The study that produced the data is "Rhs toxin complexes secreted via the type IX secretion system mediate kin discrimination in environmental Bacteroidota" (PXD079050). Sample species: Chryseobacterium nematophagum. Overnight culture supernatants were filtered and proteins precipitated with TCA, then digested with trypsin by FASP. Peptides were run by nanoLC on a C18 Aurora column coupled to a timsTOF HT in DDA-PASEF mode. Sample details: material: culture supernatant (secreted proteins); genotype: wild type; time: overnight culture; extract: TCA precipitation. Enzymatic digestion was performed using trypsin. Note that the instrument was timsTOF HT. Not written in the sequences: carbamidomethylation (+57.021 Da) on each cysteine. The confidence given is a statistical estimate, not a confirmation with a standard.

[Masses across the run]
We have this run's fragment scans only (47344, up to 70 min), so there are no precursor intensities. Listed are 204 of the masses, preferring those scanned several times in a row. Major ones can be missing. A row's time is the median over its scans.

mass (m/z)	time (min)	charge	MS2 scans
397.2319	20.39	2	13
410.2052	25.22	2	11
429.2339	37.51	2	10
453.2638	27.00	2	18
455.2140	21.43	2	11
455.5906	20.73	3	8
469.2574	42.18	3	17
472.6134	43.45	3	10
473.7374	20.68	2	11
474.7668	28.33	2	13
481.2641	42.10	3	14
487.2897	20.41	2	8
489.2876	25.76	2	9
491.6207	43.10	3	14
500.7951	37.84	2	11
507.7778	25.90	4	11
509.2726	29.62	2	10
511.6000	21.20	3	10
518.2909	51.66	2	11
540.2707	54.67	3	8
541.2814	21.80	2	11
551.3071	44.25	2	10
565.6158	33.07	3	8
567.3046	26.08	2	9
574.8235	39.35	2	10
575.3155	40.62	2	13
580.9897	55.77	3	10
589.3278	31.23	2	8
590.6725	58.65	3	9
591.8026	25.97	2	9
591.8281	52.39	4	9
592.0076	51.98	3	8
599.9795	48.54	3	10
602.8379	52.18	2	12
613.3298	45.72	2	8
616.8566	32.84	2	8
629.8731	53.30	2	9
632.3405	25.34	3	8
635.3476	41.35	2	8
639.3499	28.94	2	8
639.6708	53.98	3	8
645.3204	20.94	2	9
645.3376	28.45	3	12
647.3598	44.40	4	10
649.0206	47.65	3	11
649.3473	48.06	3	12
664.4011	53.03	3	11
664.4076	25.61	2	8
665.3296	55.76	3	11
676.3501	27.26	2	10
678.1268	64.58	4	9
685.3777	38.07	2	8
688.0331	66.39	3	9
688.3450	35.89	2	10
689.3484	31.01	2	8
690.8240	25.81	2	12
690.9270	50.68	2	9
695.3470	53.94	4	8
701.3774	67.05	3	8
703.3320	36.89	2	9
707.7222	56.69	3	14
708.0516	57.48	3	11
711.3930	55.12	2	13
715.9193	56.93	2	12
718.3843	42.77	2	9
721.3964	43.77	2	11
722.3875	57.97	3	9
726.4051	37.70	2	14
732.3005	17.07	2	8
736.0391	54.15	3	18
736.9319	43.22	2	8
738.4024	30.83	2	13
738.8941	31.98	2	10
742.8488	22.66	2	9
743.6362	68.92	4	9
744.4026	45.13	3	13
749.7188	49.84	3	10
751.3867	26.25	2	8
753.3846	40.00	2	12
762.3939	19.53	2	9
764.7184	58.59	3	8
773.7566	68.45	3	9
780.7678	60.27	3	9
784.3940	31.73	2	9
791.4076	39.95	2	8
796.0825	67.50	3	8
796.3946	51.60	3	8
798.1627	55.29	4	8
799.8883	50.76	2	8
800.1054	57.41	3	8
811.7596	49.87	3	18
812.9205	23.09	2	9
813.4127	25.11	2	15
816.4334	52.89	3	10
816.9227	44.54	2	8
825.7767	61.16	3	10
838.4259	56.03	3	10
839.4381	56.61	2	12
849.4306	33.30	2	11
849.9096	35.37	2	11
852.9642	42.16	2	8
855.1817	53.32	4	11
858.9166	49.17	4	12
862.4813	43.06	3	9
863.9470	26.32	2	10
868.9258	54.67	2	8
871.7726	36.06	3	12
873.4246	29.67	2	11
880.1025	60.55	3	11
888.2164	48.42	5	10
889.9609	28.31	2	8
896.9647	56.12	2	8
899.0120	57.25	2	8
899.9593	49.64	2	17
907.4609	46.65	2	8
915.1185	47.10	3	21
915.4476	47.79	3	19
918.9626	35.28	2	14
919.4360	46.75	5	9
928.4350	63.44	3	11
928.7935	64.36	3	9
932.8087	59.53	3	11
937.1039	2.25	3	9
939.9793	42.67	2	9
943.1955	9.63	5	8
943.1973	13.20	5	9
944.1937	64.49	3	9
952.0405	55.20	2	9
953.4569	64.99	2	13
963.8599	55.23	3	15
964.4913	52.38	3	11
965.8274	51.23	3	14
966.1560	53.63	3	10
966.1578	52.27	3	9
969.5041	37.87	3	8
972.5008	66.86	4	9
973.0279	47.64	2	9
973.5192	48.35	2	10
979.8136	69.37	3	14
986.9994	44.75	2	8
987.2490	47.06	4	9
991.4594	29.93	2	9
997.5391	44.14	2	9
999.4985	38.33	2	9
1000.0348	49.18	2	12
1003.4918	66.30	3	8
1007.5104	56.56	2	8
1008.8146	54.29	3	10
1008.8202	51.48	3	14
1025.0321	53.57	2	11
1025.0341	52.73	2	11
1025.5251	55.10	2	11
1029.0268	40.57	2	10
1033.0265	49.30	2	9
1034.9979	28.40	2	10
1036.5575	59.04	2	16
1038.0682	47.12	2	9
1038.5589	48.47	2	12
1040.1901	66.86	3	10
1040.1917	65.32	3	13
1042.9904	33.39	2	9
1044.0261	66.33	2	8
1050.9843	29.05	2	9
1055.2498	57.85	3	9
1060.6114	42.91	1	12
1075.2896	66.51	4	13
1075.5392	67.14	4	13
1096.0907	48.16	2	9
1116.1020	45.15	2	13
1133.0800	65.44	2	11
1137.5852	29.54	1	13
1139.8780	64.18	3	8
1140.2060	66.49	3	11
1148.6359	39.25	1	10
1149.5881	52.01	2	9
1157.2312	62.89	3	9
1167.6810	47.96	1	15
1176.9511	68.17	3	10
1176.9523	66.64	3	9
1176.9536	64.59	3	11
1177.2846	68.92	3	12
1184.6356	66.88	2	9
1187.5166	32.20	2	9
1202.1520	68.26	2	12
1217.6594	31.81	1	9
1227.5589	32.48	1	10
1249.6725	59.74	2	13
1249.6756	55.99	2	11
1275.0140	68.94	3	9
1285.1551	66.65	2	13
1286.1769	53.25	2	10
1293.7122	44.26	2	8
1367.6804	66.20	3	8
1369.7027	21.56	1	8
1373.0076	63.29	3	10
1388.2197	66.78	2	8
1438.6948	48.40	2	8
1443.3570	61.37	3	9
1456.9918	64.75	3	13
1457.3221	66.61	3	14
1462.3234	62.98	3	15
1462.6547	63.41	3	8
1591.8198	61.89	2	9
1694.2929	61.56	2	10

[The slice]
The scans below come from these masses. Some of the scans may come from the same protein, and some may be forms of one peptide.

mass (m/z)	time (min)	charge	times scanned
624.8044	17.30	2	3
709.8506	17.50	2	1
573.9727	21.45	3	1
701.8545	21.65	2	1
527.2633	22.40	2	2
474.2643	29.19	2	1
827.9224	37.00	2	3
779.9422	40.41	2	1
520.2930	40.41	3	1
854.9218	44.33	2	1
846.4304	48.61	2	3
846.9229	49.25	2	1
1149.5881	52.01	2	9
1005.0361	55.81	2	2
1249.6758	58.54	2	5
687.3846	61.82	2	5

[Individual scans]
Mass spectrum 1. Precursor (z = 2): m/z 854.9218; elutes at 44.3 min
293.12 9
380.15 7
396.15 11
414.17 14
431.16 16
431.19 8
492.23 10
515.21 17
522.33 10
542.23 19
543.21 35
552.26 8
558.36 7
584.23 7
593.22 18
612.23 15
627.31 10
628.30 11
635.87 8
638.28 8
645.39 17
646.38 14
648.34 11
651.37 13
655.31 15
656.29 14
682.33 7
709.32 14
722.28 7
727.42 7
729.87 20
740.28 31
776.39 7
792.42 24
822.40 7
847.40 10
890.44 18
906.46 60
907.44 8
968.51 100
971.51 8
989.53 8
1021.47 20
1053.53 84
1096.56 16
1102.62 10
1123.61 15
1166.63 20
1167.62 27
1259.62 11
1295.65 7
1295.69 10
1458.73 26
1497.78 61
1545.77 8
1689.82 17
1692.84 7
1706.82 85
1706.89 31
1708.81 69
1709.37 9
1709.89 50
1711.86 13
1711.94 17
What each peak is: y5 = 558.36, y6 = 645.39, y7 = 792.42, y8 = 906.46, y9 = 1053.53, y10 = 1166.63, y11 = 1295.65, y11²⁺ = 648.34, y12 = 1458.73, y12²⁺ = 729.87, y13 = 1545.77, b3 = 414.17, b4 = 543.21, b5 = 656.29, y10-CH4SO = 1102.62, b3-H2O = 396.15, b5-H2O = 638.28, a4 = 515.21, a5 = 628.30, SYQ(deam) internal = 380.15
Proposed sequence: YSYQ(deam)IFNM(ox)SGQIIK
How sure: 0.95
Source protein: T9SS C-terminal target domain-containing protein (D1632_00665, A0A3M7LE75)

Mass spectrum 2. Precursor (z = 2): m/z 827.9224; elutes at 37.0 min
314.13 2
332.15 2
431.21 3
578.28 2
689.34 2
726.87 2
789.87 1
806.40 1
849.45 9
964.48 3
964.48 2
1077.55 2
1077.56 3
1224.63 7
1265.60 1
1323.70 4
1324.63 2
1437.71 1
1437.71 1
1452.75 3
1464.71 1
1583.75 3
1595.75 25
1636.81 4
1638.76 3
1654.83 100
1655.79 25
What each peak is: y7 = 849.45, y8 = 964.48, y9 = 1077.56, y10 = 1224.63, y11 = 1323.70, y12 = 1452.75, y12²⁺ = 726.87, b3 = 332.15, b4 = 431.21, b5 = 578.28, b3-H2O = 314.13, parent = 1654.83
Proposed sequence: TTEVFLDPNKFSEK
How sure: 0.90
Source protein: prolyl oligopeptidase (D1632_01215, A0A3M7LGG9)

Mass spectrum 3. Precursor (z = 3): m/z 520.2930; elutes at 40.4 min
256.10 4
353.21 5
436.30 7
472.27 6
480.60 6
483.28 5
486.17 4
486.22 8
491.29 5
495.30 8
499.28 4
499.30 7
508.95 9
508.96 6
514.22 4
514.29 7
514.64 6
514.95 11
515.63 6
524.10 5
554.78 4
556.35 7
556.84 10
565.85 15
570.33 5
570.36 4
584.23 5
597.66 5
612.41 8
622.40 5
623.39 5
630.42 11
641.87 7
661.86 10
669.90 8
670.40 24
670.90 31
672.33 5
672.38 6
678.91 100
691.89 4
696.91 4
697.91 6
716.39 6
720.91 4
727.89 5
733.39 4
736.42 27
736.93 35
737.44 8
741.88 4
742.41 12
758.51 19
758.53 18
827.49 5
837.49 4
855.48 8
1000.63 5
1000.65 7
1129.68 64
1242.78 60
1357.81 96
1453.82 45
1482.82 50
What each peak is: y5 = 630.42, y6 = 758.51, y7²⁺ = 436.30, y8 = 1000.63, y9 = 1129.68, y10 = 1242.78, y11²⁺ = 678.91, y12²⁺ = 736.42, y5-H2O = 612.41, y9-H2O²⁺ = 556.35, y11-H2O²⁺ = 669.90, y11-NH3²⁺ = 670.40, y12-H2O = 1453.82, parent-H2O³⁺ = 514.29, y11-NH3²⁺ 13C = 670.90, y12²⁺ 13C = 736.93
Proposed sequence: SDNLEEIKELLKK
How sure: 0.99
Source protein: Uncharacterized protein (D1632_12495, A0A3M7L8U1)

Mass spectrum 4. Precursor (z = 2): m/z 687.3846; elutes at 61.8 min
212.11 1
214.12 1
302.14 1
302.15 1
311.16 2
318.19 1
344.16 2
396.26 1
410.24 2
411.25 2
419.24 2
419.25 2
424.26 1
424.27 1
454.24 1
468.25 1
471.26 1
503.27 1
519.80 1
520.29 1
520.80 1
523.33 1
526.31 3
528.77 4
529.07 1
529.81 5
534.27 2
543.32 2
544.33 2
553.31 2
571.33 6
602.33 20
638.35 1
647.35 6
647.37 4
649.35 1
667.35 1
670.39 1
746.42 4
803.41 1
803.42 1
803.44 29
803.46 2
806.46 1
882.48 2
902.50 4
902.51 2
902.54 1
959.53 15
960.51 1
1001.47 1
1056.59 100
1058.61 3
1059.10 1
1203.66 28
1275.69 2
What each peak is: y3 = 419.25, y4 = 534.27, y5 = 647.35, y6 = 746.42, y7 = 803.44, y8 = 902.51, y9 = 959.53, y10 = 1056.59, y11 = 1203.66, y11²⁺ = 602.33, b6 = 571.33, y9-H2O²⁺ = 471.26, y10-H2O²⁺ = 519.80, y10-NH3²⁺ = 520.29, b5-H2O = 454.24, b6-H2O = 553.31, FPG internal = 302.15, PGVGV internal = 410.24
Proposed sequence: VAFPGVGVLDMLR
How sure: 0.99
Source protein: prolyl oligopeptidase (D1632_01215, A0A3M7LGG9)

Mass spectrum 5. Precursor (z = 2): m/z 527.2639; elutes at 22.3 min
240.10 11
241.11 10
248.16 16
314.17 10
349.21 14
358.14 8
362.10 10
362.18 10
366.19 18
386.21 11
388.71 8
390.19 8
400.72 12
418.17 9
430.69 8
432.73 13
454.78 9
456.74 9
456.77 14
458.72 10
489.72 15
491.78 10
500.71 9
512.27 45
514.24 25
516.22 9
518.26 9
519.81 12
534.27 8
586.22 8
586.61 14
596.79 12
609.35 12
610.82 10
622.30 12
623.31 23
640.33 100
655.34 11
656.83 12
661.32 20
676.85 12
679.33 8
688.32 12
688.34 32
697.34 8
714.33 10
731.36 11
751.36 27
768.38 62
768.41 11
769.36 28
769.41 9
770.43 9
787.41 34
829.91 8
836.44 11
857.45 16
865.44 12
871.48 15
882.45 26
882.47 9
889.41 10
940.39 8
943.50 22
What each peak is: y2 = 248.16, y3 = 349.21, y4 = 512.27, y5 = 640.33, y6 = 769.36, y7 = 882.45, y6-H2O = 751.36, y7-H2O²⁺ = 432.73, b8-H2O = 889.41, parent-H2O²⁺ = 518.26
Proposed sequence: GNLEQYTTK
How sure: 0.99
Source protein: RHS repeat protein (D1632_02290, A0A3M7LE58)

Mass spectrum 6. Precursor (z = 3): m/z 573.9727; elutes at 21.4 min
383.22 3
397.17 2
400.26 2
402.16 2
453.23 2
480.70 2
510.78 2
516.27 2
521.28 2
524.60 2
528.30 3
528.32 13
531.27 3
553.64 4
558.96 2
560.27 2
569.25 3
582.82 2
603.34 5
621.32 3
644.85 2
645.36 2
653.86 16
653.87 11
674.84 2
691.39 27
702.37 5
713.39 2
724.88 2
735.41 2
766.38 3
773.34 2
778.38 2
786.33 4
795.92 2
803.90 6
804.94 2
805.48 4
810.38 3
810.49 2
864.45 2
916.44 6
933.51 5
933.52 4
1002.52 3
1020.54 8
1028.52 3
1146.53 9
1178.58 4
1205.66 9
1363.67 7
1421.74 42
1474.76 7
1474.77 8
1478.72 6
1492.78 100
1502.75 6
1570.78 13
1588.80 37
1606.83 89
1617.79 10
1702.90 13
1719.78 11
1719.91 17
What each peak is: y3 = 400.26, y4 = 528.32, y5 = 691.39, y7 = 933.52, y8 = 1020.54, y8²⁺ = 510.78, y10 = 1205.66, y10²⁺ = 603.34, y11²⁺ = 653.86, y12 = 1421.74, y13 = 1492.78, y14 = 1606.83, y14²⁺ = 803.90, b9 = 916.44, y11-H2O²⁺ = 644.85, y12-H2O²⁺ = 702.37, y13-H2O = 1474.76, y14-H2O = 1588.80, b4-NH3 = 397.17, b14-H2O²⁺ = 778.38, parent = 1719.91, NADT internal = 402.16
Proposed sequence: INADTGKSELYQRPK
How sure: 0.99
Source protein: prolyl oligopeptidase (D1632_01215, A0A3M7LGG9)

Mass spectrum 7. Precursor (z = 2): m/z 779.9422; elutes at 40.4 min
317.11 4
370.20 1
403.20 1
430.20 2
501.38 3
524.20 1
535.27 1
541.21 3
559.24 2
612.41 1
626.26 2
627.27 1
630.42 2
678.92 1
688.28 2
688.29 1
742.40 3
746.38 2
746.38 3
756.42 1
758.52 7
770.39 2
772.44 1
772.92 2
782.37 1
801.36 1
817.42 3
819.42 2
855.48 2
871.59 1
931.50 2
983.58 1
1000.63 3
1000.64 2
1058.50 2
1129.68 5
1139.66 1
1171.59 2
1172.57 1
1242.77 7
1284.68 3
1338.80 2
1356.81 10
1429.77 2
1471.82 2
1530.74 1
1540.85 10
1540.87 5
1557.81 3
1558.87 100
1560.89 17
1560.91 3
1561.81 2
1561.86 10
The same neutral mass as scan 3, at another charge and at about the same time. Shared peaks include scan 3's y5, y6, y8, y9, y10 and y11²⁺.
What each peak is: y4 = 501.38, y5 = 630.42, y6 = 758.52, y7 = 871.59, y8 = 1000.64, y9 = 1129.68, y10 = 1242.77, y11 = 1356.81, y11²⁺ = 678.92, y12 = 1471.82, b3 = 317.11, b4 = 430.20, b5 = 559.24, b6 = 688.28, b7 = 801.36, b9 = 1058.50, b10 = 1171.59, b11 = 1284.68, y5-H2O = 612.41, y11-H2O = 1338.80, parent = 1558.87
Proposed sequence: SDNLEEIKELLKK
How sure: 0.99
Source protein: Uncharacterized protein (D1632_12495, A0A3M7L8U1)

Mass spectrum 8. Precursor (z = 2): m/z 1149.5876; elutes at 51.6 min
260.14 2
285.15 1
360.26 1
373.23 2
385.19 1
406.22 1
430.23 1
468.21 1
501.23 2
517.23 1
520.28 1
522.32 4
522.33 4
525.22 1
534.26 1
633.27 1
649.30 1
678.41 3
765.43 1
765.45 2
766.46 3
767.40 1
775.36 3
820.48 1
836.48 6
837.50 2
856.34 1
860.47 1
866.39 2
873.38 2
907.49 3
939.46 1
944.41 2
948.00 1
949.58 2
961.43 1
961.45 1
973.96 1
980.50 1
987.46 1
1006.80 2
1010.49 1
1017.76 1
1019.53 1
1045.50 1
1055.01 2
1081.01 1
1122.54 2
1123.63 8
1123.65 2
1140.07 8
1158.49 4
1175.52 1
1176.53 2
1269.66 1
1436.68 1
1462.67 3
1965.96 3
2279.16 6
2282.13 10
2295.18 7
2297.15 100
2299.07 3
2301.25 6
What each peak is: y4 = 522.33, y6 = 678.41, y7 = 765.45, y8 = 836.48, y9 = 949.58, y11 = 1123.63, b5 = 534.26, b9 = 961.43, b11 = 1175.52, b14 = 1462.67, b8-NH3 = 873.38, b9-NH3 = 944.41, b11-NH3 = 1158.49, b11 13C = 1176.53
Proposed sequence: SGIFENNQADVSSLASGVYLVK
How sure: 0.90
Source protein: T9SS C-terminal target domain-containing protein (D1632_00665, A0A3M7LE75)

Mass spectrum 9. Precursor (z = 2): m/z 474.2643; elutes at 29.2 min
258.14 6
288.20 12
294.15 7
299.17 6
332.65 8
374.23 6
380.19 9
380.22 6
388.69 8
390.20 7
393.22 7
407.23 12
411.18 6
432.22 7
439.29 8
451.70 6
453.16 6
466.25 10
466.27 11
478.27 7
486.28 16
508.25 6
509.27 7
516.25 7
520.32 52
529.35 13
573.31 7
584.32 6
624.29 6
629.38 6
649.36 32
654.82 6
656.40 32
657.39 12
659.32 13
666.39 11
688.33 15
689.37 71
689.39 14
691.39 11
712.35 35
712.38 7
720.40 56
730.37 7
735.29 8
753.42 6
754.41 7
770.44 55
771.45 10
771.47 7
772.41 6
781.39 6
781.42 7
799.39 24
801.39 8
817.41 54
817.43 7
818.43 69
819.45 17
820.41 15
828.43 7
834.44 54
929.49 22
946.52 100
What each peak is: y2 = 294.15, y3 = 407.23, y4 = 520.32, y5 = 649.36, y6 = 720.40, y7 = 834.44, b3 = 299.17, y3-NH3 = 390.20, y6-CH4SO = 656.40, y7-CH4SO = 770.44, y7-NH3 = 817.41, b4-NH3 = 411.18
Proposed sequence: INAEILM(ox)K
How sure: 0.99
Source protein: T9SS C-terminal target domain-containing protein (D1632_00665, A0A3M7LE75)

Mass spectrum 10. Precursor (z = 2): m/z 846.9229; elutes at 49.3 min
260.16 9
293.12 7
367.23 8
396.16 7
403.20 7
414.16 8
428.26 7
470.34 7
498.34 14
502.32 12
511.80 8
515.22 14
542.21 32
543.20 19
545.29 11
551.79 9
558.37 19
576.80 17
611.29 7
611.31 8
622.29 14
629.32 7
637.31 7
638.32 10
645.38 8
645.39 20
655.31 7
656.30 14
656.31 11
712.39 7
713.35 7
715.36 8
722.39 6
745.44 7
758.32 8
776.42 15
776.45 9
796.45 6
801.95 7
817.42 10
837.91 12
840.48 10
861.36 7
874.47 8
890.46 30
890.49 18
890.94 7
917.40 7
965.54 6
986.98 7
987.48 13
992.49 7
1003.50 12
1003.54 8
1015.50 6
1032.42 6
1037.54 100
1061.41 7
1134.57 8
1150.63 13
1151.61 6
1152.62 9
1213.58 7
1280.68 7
Relative to scan 1, the neutral mass is about 16.00 Da lighter. The peaks in common include scan 1's b3, b4, b5, y5 and y6. Shifted by that mass: that scan's y7 to 776.42, y8 to 890.46, y9 to 1037.54, y10 to 1150.63.
What each peak is: y5 = 558.37, y6 = 645.39, y7 = 776.42, y8 = 890.46, y9 = 1037.54, y10 = 1150.63, b3 = 414.16, b4 = 543.20, b5 = 656.30, b7 = 917.40, y12-NH3²⁺ = 713.35, b3-H2O = 396.16, parent-H2O²⁺ = 837.91
Proposed sequence: YSYQ(deam)IFNMSGQIIK
How sure: 0.75
Close rivals: YSYQIFNMSGQIIK via the M+1 peak (0.20)
Either deamidation, or the instrument picked a heavier isotope.
Source protein: T9SS C-terminal target domain-containing protein (D1632_00665, A0A3M7LE75)

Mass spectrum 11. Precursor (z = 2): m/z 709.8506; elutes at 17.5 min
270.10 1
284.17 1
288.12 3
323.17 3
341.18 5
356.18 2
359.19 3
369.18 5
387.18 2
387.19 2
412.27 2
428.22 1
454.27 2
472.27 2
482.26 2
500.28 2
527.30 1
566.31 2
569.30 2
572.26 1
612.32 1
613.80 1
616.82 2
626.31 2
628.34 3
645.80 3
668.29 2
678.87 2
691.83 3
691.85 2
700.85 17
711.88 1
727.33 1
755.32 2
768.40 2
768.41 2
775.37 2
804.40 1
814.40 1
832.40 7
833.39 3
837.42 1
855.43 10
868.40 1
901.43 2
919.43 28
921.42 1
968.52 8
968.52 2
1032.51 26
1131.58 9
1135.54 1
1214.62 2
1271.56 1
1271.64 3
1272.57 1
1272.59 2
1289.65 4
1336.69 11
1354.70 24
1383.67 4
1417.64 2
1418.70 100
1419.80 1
What each peak is: y2 = 284.17, y3 = 412.27, y4 = 527.30, y5 = 628.34, y6 = 775.37, y7 = 832.40, y8 = 919.43, y9 = 1032.51, y10 = 1131.58, y10²⁺ = 566.31, y11²⁺ = 616.82, y12 = 1289.65, b3 = 288.12, b4 = 387.18, b5 = 500.28, b11 = 1135.54, b12 = 1272.59, y7-CH4SO = 768.40, y7-H2O = 814.40, y8-CH4SO = 855.43, y8-H2O = 901.43, y9-CH4SO = 968.52, y11-H2O = 1214.62, y12-H2O = 1271.64, b4-H2O = 369.18, b5-H2O = 482.26, b6-H2O = 569.30, b7-H2O = 626.31, a4 = 359.19, parent-H2O²⁺ = 700.85, parent = 1418.70
Proposed sequence: EGTVLSGM(ox)TDKHK
How sure: 0.99
Source protein: prolyl oligopeptidase (D1632_01215, A0A3M7LGG9)

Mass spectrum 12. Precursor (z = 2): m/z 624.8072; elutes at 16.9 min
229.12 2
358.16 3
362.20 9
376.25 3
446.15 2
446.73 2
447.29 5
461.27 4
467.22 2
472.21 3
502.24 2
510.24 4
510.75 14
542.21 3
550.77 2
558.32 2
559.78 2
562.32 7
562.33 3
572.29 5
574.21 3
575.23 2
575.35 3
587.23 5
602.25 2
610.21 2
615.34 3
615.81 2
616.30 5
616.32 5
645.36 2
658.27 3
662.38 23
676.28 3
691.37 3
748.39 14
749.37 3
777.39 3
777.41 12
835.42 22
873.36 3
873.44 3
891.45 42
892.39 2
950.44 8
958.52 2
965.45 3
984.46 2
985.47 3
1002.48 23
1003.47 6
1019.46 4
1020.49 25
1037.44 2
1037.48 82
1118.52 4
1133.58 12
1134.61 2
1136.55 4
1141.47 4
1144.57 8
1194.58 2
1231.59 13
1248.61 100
What each peak is: y3 = 376.25, y4 = 447.29, y5 = 575.35, y6 = 662.38, y7 = 777.41, y8 = 891.45, y9 = 1020.49, y9²⁺ = 510.75, y10 = 1133.58, b2 = 229.12, b3 = 358.16, b4 = 472.21, b5 = 587.23, b8 = 873.36, y5-NH3 = 558.32, y6-NH3 = 645.36, y8-H2O = 873.44, y9-H2O = 1002.48, y9-NH3 = 1003.47, y9-NH3²⁺ = 502.24, parent-H2O²⁺ = 615.81, parent-NH3²⁺ = 616.30, parent = 1248.61, ENDS internal = 446.15
Proposed sequence: DLENDSQATKK
How sure: 0.99
Source protein: prolyl oligopeptidase (D1632_01215, A0A3M7LGG9)
Apparently also in the isolation window: IVSDSGETVNTK, 2+, precursor 625.32. Ions: y3 = 362.20, y4 = 461.27, y5 = 562.32, y6 = 691.37, y7 = 748.39, y8 = 835.42, y9 = 950.44, y10 = 1037.48, y11 = 1136.55

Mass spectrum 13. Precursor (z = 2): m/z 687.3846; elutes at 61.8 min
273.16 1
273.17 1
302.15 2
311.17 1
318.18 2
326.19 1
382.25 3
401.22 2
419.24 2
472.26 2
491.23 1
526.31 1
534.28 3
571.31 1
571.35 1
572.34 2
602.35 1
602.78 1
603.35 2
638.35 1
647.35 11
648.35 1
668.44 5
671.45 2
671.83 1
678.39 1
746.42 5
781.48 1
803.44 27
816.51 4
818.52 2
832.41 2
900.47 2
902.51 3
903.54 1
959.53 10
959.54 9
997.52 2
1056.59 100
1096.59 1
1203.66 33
Same precursor as scan 4 and at about the same time. Recurring here: that scan's y4, y5, y6, y7, y8, y9, y10 and y11.
What each peak is: y3 = 419.24, y4 = 534.28, y5 = 647.35, y6 = 746.42, y7 = 803.44, y8 = 902.51, y9 = 959.53, y10 = 1056.59, y11 = 1203.66, b3 = 318.18, b5 = 472.26, b6 = 571.31, parent-H2O²⁺ = 678.39, FPG internal = 302.15, PGVG internal = 311.17, FPGV internal = 401.22
Proposed sequence: VAFPGVGVLDMLR
How sure: 0.99
Source protein: prolyl oligopeptidase (D1632_01215, A0A3M7LGG9)

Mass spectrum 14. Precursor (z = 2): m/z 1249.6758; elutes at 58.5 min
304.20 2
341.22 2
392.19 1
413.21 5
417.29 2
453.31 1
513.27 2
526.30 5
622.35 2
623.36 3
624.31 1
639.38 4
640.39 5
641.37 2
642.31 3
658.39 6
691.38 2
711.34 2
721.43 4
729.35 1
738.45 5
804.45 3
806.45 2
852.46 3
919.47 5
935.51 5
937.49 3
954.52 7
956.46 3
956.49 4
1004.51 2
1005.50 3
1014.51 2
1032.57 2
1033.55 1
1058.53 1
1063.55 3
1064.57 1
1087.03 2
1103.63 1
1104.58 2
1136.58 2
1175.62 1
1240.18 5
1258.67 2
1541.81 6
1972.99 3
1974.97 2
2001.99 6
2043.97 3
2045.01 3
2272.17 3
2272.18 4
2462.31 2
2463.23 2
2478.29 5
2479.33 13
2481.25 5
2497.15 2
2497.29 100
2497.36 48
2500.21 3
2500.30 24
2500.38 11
What each peak is: none made
Proposed sequence: not identified
Some peaks fit a peptide that may have been co-isolated: LINANIVDTPLETAITQTVNGTAK, 2+, precursor 1249.18. Ions: b3 = 341.22, b5 = 526.30, b6 = 639.38, b7 = 738.45, b9 = 954.52, y10 = 1032.57

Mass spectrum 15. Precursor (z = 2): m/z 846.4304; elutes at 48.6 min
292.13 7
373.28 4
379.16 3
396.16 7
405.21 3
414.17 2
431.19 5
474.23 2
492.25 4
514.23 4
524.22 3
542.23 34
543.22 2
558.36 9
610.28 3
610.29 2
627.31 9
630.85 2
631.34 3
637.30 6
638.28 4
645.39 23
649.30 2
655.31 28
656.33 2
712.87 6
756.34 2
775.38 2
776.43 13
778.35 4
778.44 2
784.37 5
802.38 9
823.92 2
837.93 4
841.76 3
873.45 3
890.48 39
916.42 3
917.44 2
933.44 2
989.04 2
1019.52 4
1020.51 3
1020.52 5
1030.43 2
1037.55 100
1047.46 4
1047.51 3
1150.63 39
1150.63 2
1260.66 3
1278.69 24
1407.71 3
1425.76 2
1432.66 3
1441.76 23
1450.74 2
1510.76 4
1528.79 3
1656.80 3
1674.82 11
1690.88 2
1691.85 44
Compared with scan 1, the neutral mass is about 16.98 Da lighter. Shared peaks include that scan's b3, y5 and y6. Shifted by that mass: that scan's y11 to 1278.69, y12 to 1441.76, y13 to 1528.79.
What each peak is: y3 = 373.28, y5 = 558.36, y6 = 645.39, y7 = 776.43, y8 = 890.48, y9 = 1037.55, y10 = 1150.63, y11 = 1278.69, y12 = 1441.76, y13 = 1528.79, b3 = 414.17, b4 = 542.23, b5 = 655.31, b6 = 802.38, b7 = 916.42, b8 = 1047.46, b12 = 1432.66, y8-NH3 = 873.45, y9-NH3 = 1020.52, y12-NH3²⁺ = 712.87, y13-H2O = 1510.76, b3-H2O = 396.16, b4-H2O = 524.22, b5-H2O = 637.30, b5-NH3 = 638.28, b6-H2O = 784.37, b8-NH3 = 1030.43, a4 = 514.23, a5 = 627.31, parent = 1691.85, YQ internal = 292.13, SYQ internal = 379.16, YQI internal = 405.21, SYQI internal = 492.25
Proposed sequence: YSYQIFNMSGQIIK
How sure: 0.99
Source protein: T9SS C-terminal target domain-containing protein (D1632_00665, A0A3M7LE75)

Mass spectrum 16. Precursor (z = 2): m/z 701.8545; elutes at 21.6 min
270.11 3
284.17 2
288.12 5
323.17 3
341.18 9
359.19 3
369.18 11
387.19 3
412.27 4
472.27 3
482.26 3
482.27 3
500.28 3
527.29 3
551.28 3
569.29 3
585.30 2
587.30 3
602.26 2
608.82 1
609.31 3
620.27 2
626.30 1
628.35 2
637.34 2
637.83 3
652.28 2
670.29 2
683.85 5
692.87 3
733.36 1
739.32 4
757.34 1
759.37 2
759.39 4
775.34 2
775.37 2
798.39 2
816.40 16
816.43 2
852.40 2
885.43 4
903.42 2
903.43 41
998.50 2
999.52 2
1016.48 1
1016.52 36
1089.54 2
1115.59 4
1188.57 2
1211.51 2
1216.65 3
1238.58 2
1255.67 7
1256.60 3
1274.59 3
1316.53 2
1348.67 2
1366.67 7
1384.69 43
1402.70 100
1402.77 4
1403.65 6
Relative to scan 11, the neutral mass is about 15.99 Da lighter. Shared peaks include scan 11's b3, b4, b5, y2, y3, y4 and y5. Moved by the same mass: that scan's b12 to 1256.60, y6 to 759.39, y7 to 816.40, y8 to 903.43, y9 to 1016.52.
What each peak is: y2 = 284.17, y3 = 412.27, y4 = 527.29, y5 = 628.35, y6 = 759.39, y7 = 816.40, y8 = 903.43, y9 = 1016.52, y10 = 1115.59, y11 = 1216.65, y11²⁺ = 608.82, y12²⁺ = 637.34, b3 = 288.12, b4 = 387.19, b5 = 500.28, b6 = 587.30, b8 = 775.37, b12 = 1256.60, y7-H2O = 798.39, y8-H2O = 885.43, y9-H2O = 998.50, y12-H2O = 1255.67, b3-H2O = 270.11, b4-H2O = 369.18, b5-H2O = 482.26, b6-H2O = 569.29, b7-H2O = 626.30, b8-H2O = 757.34, b12-H2O = 1238.58, a5 = 472.27, parent = 1402.70
Proposed sequence: EGTVLSGMTDKHK
How sure: 0.99
Source protein: prolyl oligopeptidase (D1632_01215, A0A3M7LGG9)

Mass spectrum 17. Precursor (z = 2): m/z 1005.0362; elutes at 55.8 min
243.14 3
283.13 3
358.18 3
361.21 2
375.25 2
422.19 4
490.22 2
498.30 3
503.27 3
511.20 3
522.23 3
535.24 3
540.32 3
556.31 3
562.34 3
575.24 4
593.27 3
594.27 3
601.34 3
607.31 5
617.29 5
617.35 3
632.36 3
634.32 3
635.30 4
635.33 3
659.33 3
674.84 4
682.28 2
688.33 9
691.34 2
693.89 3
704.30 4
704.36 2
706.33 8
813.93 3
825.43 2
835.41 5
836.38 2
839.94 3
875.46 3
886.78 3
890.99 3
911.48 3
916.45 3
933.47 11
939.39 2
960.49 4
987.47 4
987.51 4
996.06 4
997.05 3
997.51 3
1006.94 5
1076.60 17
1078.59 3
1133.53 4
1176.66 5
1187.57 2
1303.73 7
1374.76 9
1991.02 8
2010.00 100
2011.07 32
What each peak is: y6 = 632.36, y10 = 1076.60, y12 = 1303.73, y13 = 1374.76, b2 = 243.14, b6 = 635.30, b7 = 706.33, b9 = 933.47, y17-NH3²⁺ = 875.46, b6-H2O = 617.29, b7-H2O = 688.33, b9-NH3 = 916.45, b10-NH3 = 987.47, a6 = 607.31
Proposed sequence: IEGATYAQVAPYIADIVSK
How sure: 0.90
Source protein: RHS repeat protein (D1632_02290, A0A3M7LE58)

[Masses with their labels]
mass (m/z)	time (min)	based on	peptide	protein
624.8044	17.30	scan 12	DLENDSQATKK	prolyl oligopeptidase (A0A3M7LGG9)
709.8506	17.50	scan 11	EGTVLSGM(ox)TDKHK	prolyl oligopeptidase (A0A3M7LGG9)
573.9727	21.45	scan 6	INADTGKSELYQRPK	prolyl oligopeptidase (A0A3M7LGG9)
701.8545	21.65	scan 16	EGTVLSGMTDKHK	prolyl oligopeptidase (A0A3M7LGG9)
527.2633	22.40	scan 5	GNLEQYTTK	RHS repeat protein (A0A3M7LE58)
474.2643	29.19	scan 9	INAEILM(ox)K	T9SS C-terminal target domain-containing protein (A0A3M7LE75)
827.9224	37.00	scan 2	TTEVFLDPNKFSEK	prolyl oligopeptidase (A0A3M7LGG9)
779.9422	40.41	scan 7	SDNLEEIKELLKK	Uncharacterized protein (A0A3M7L8U1)
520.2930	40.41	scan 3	SDNLEEIKELLKK	Uncharacterized protein (A0A3M7L8U1)
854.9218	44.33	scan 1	YSYQ(deam)IFNM(ox)SGQIIK	T9SS C-terminal target domain-containing protein (A0A3M7LE75)
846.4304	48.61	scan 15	YSYQIFNMSGQIIK	T9SS C-terminal target domain-containing protein (A0A3M7LE75)
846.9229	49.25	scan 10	YSYQ(deam)IFNMSGQIIK (uncertain)	T9SS C-terminal target domain-containing protein (A0A3M7LE75)
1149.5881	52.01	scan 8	SGIFENNQADVSSLASGVYLVK	T9SS C-terminal target domain-containing protein (A0A3M7LE75)
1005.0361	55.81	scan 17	IEGATYAQVAPYIADIVSK	RHS repeat protein (A0A3M7LE58)
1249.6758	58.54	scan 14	no label	-
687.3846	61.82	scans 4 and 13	VAFPGVGVLDMLR	prolyl oligopeptidase (A0A3M7LGG9)

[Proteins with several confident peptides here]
- Scans 1, 8, 9, 10 and 15: 3 peptides of T9SS C-terminal target domain-containing protein (D1632_00665, A0A3M7LE75). These scans cover residues 1117-1160 of its 1164 residues.
- Scans 2, 4, 6, 11, 12, 13 and 16: 5 peptides of prolyl oligopeptidase (D1632_01215, A0A3M7LGG9). These scans cover residues 48-58, 126-139, 211-223, 414-428 and 573-585 of its 701 residues.
- Scans 5 and 17: 2 peptides of RHS repeat protein (D1632_02290, A0A3M7LE58). These scans cover residues 659-667 and 687-705 of its 788 residues.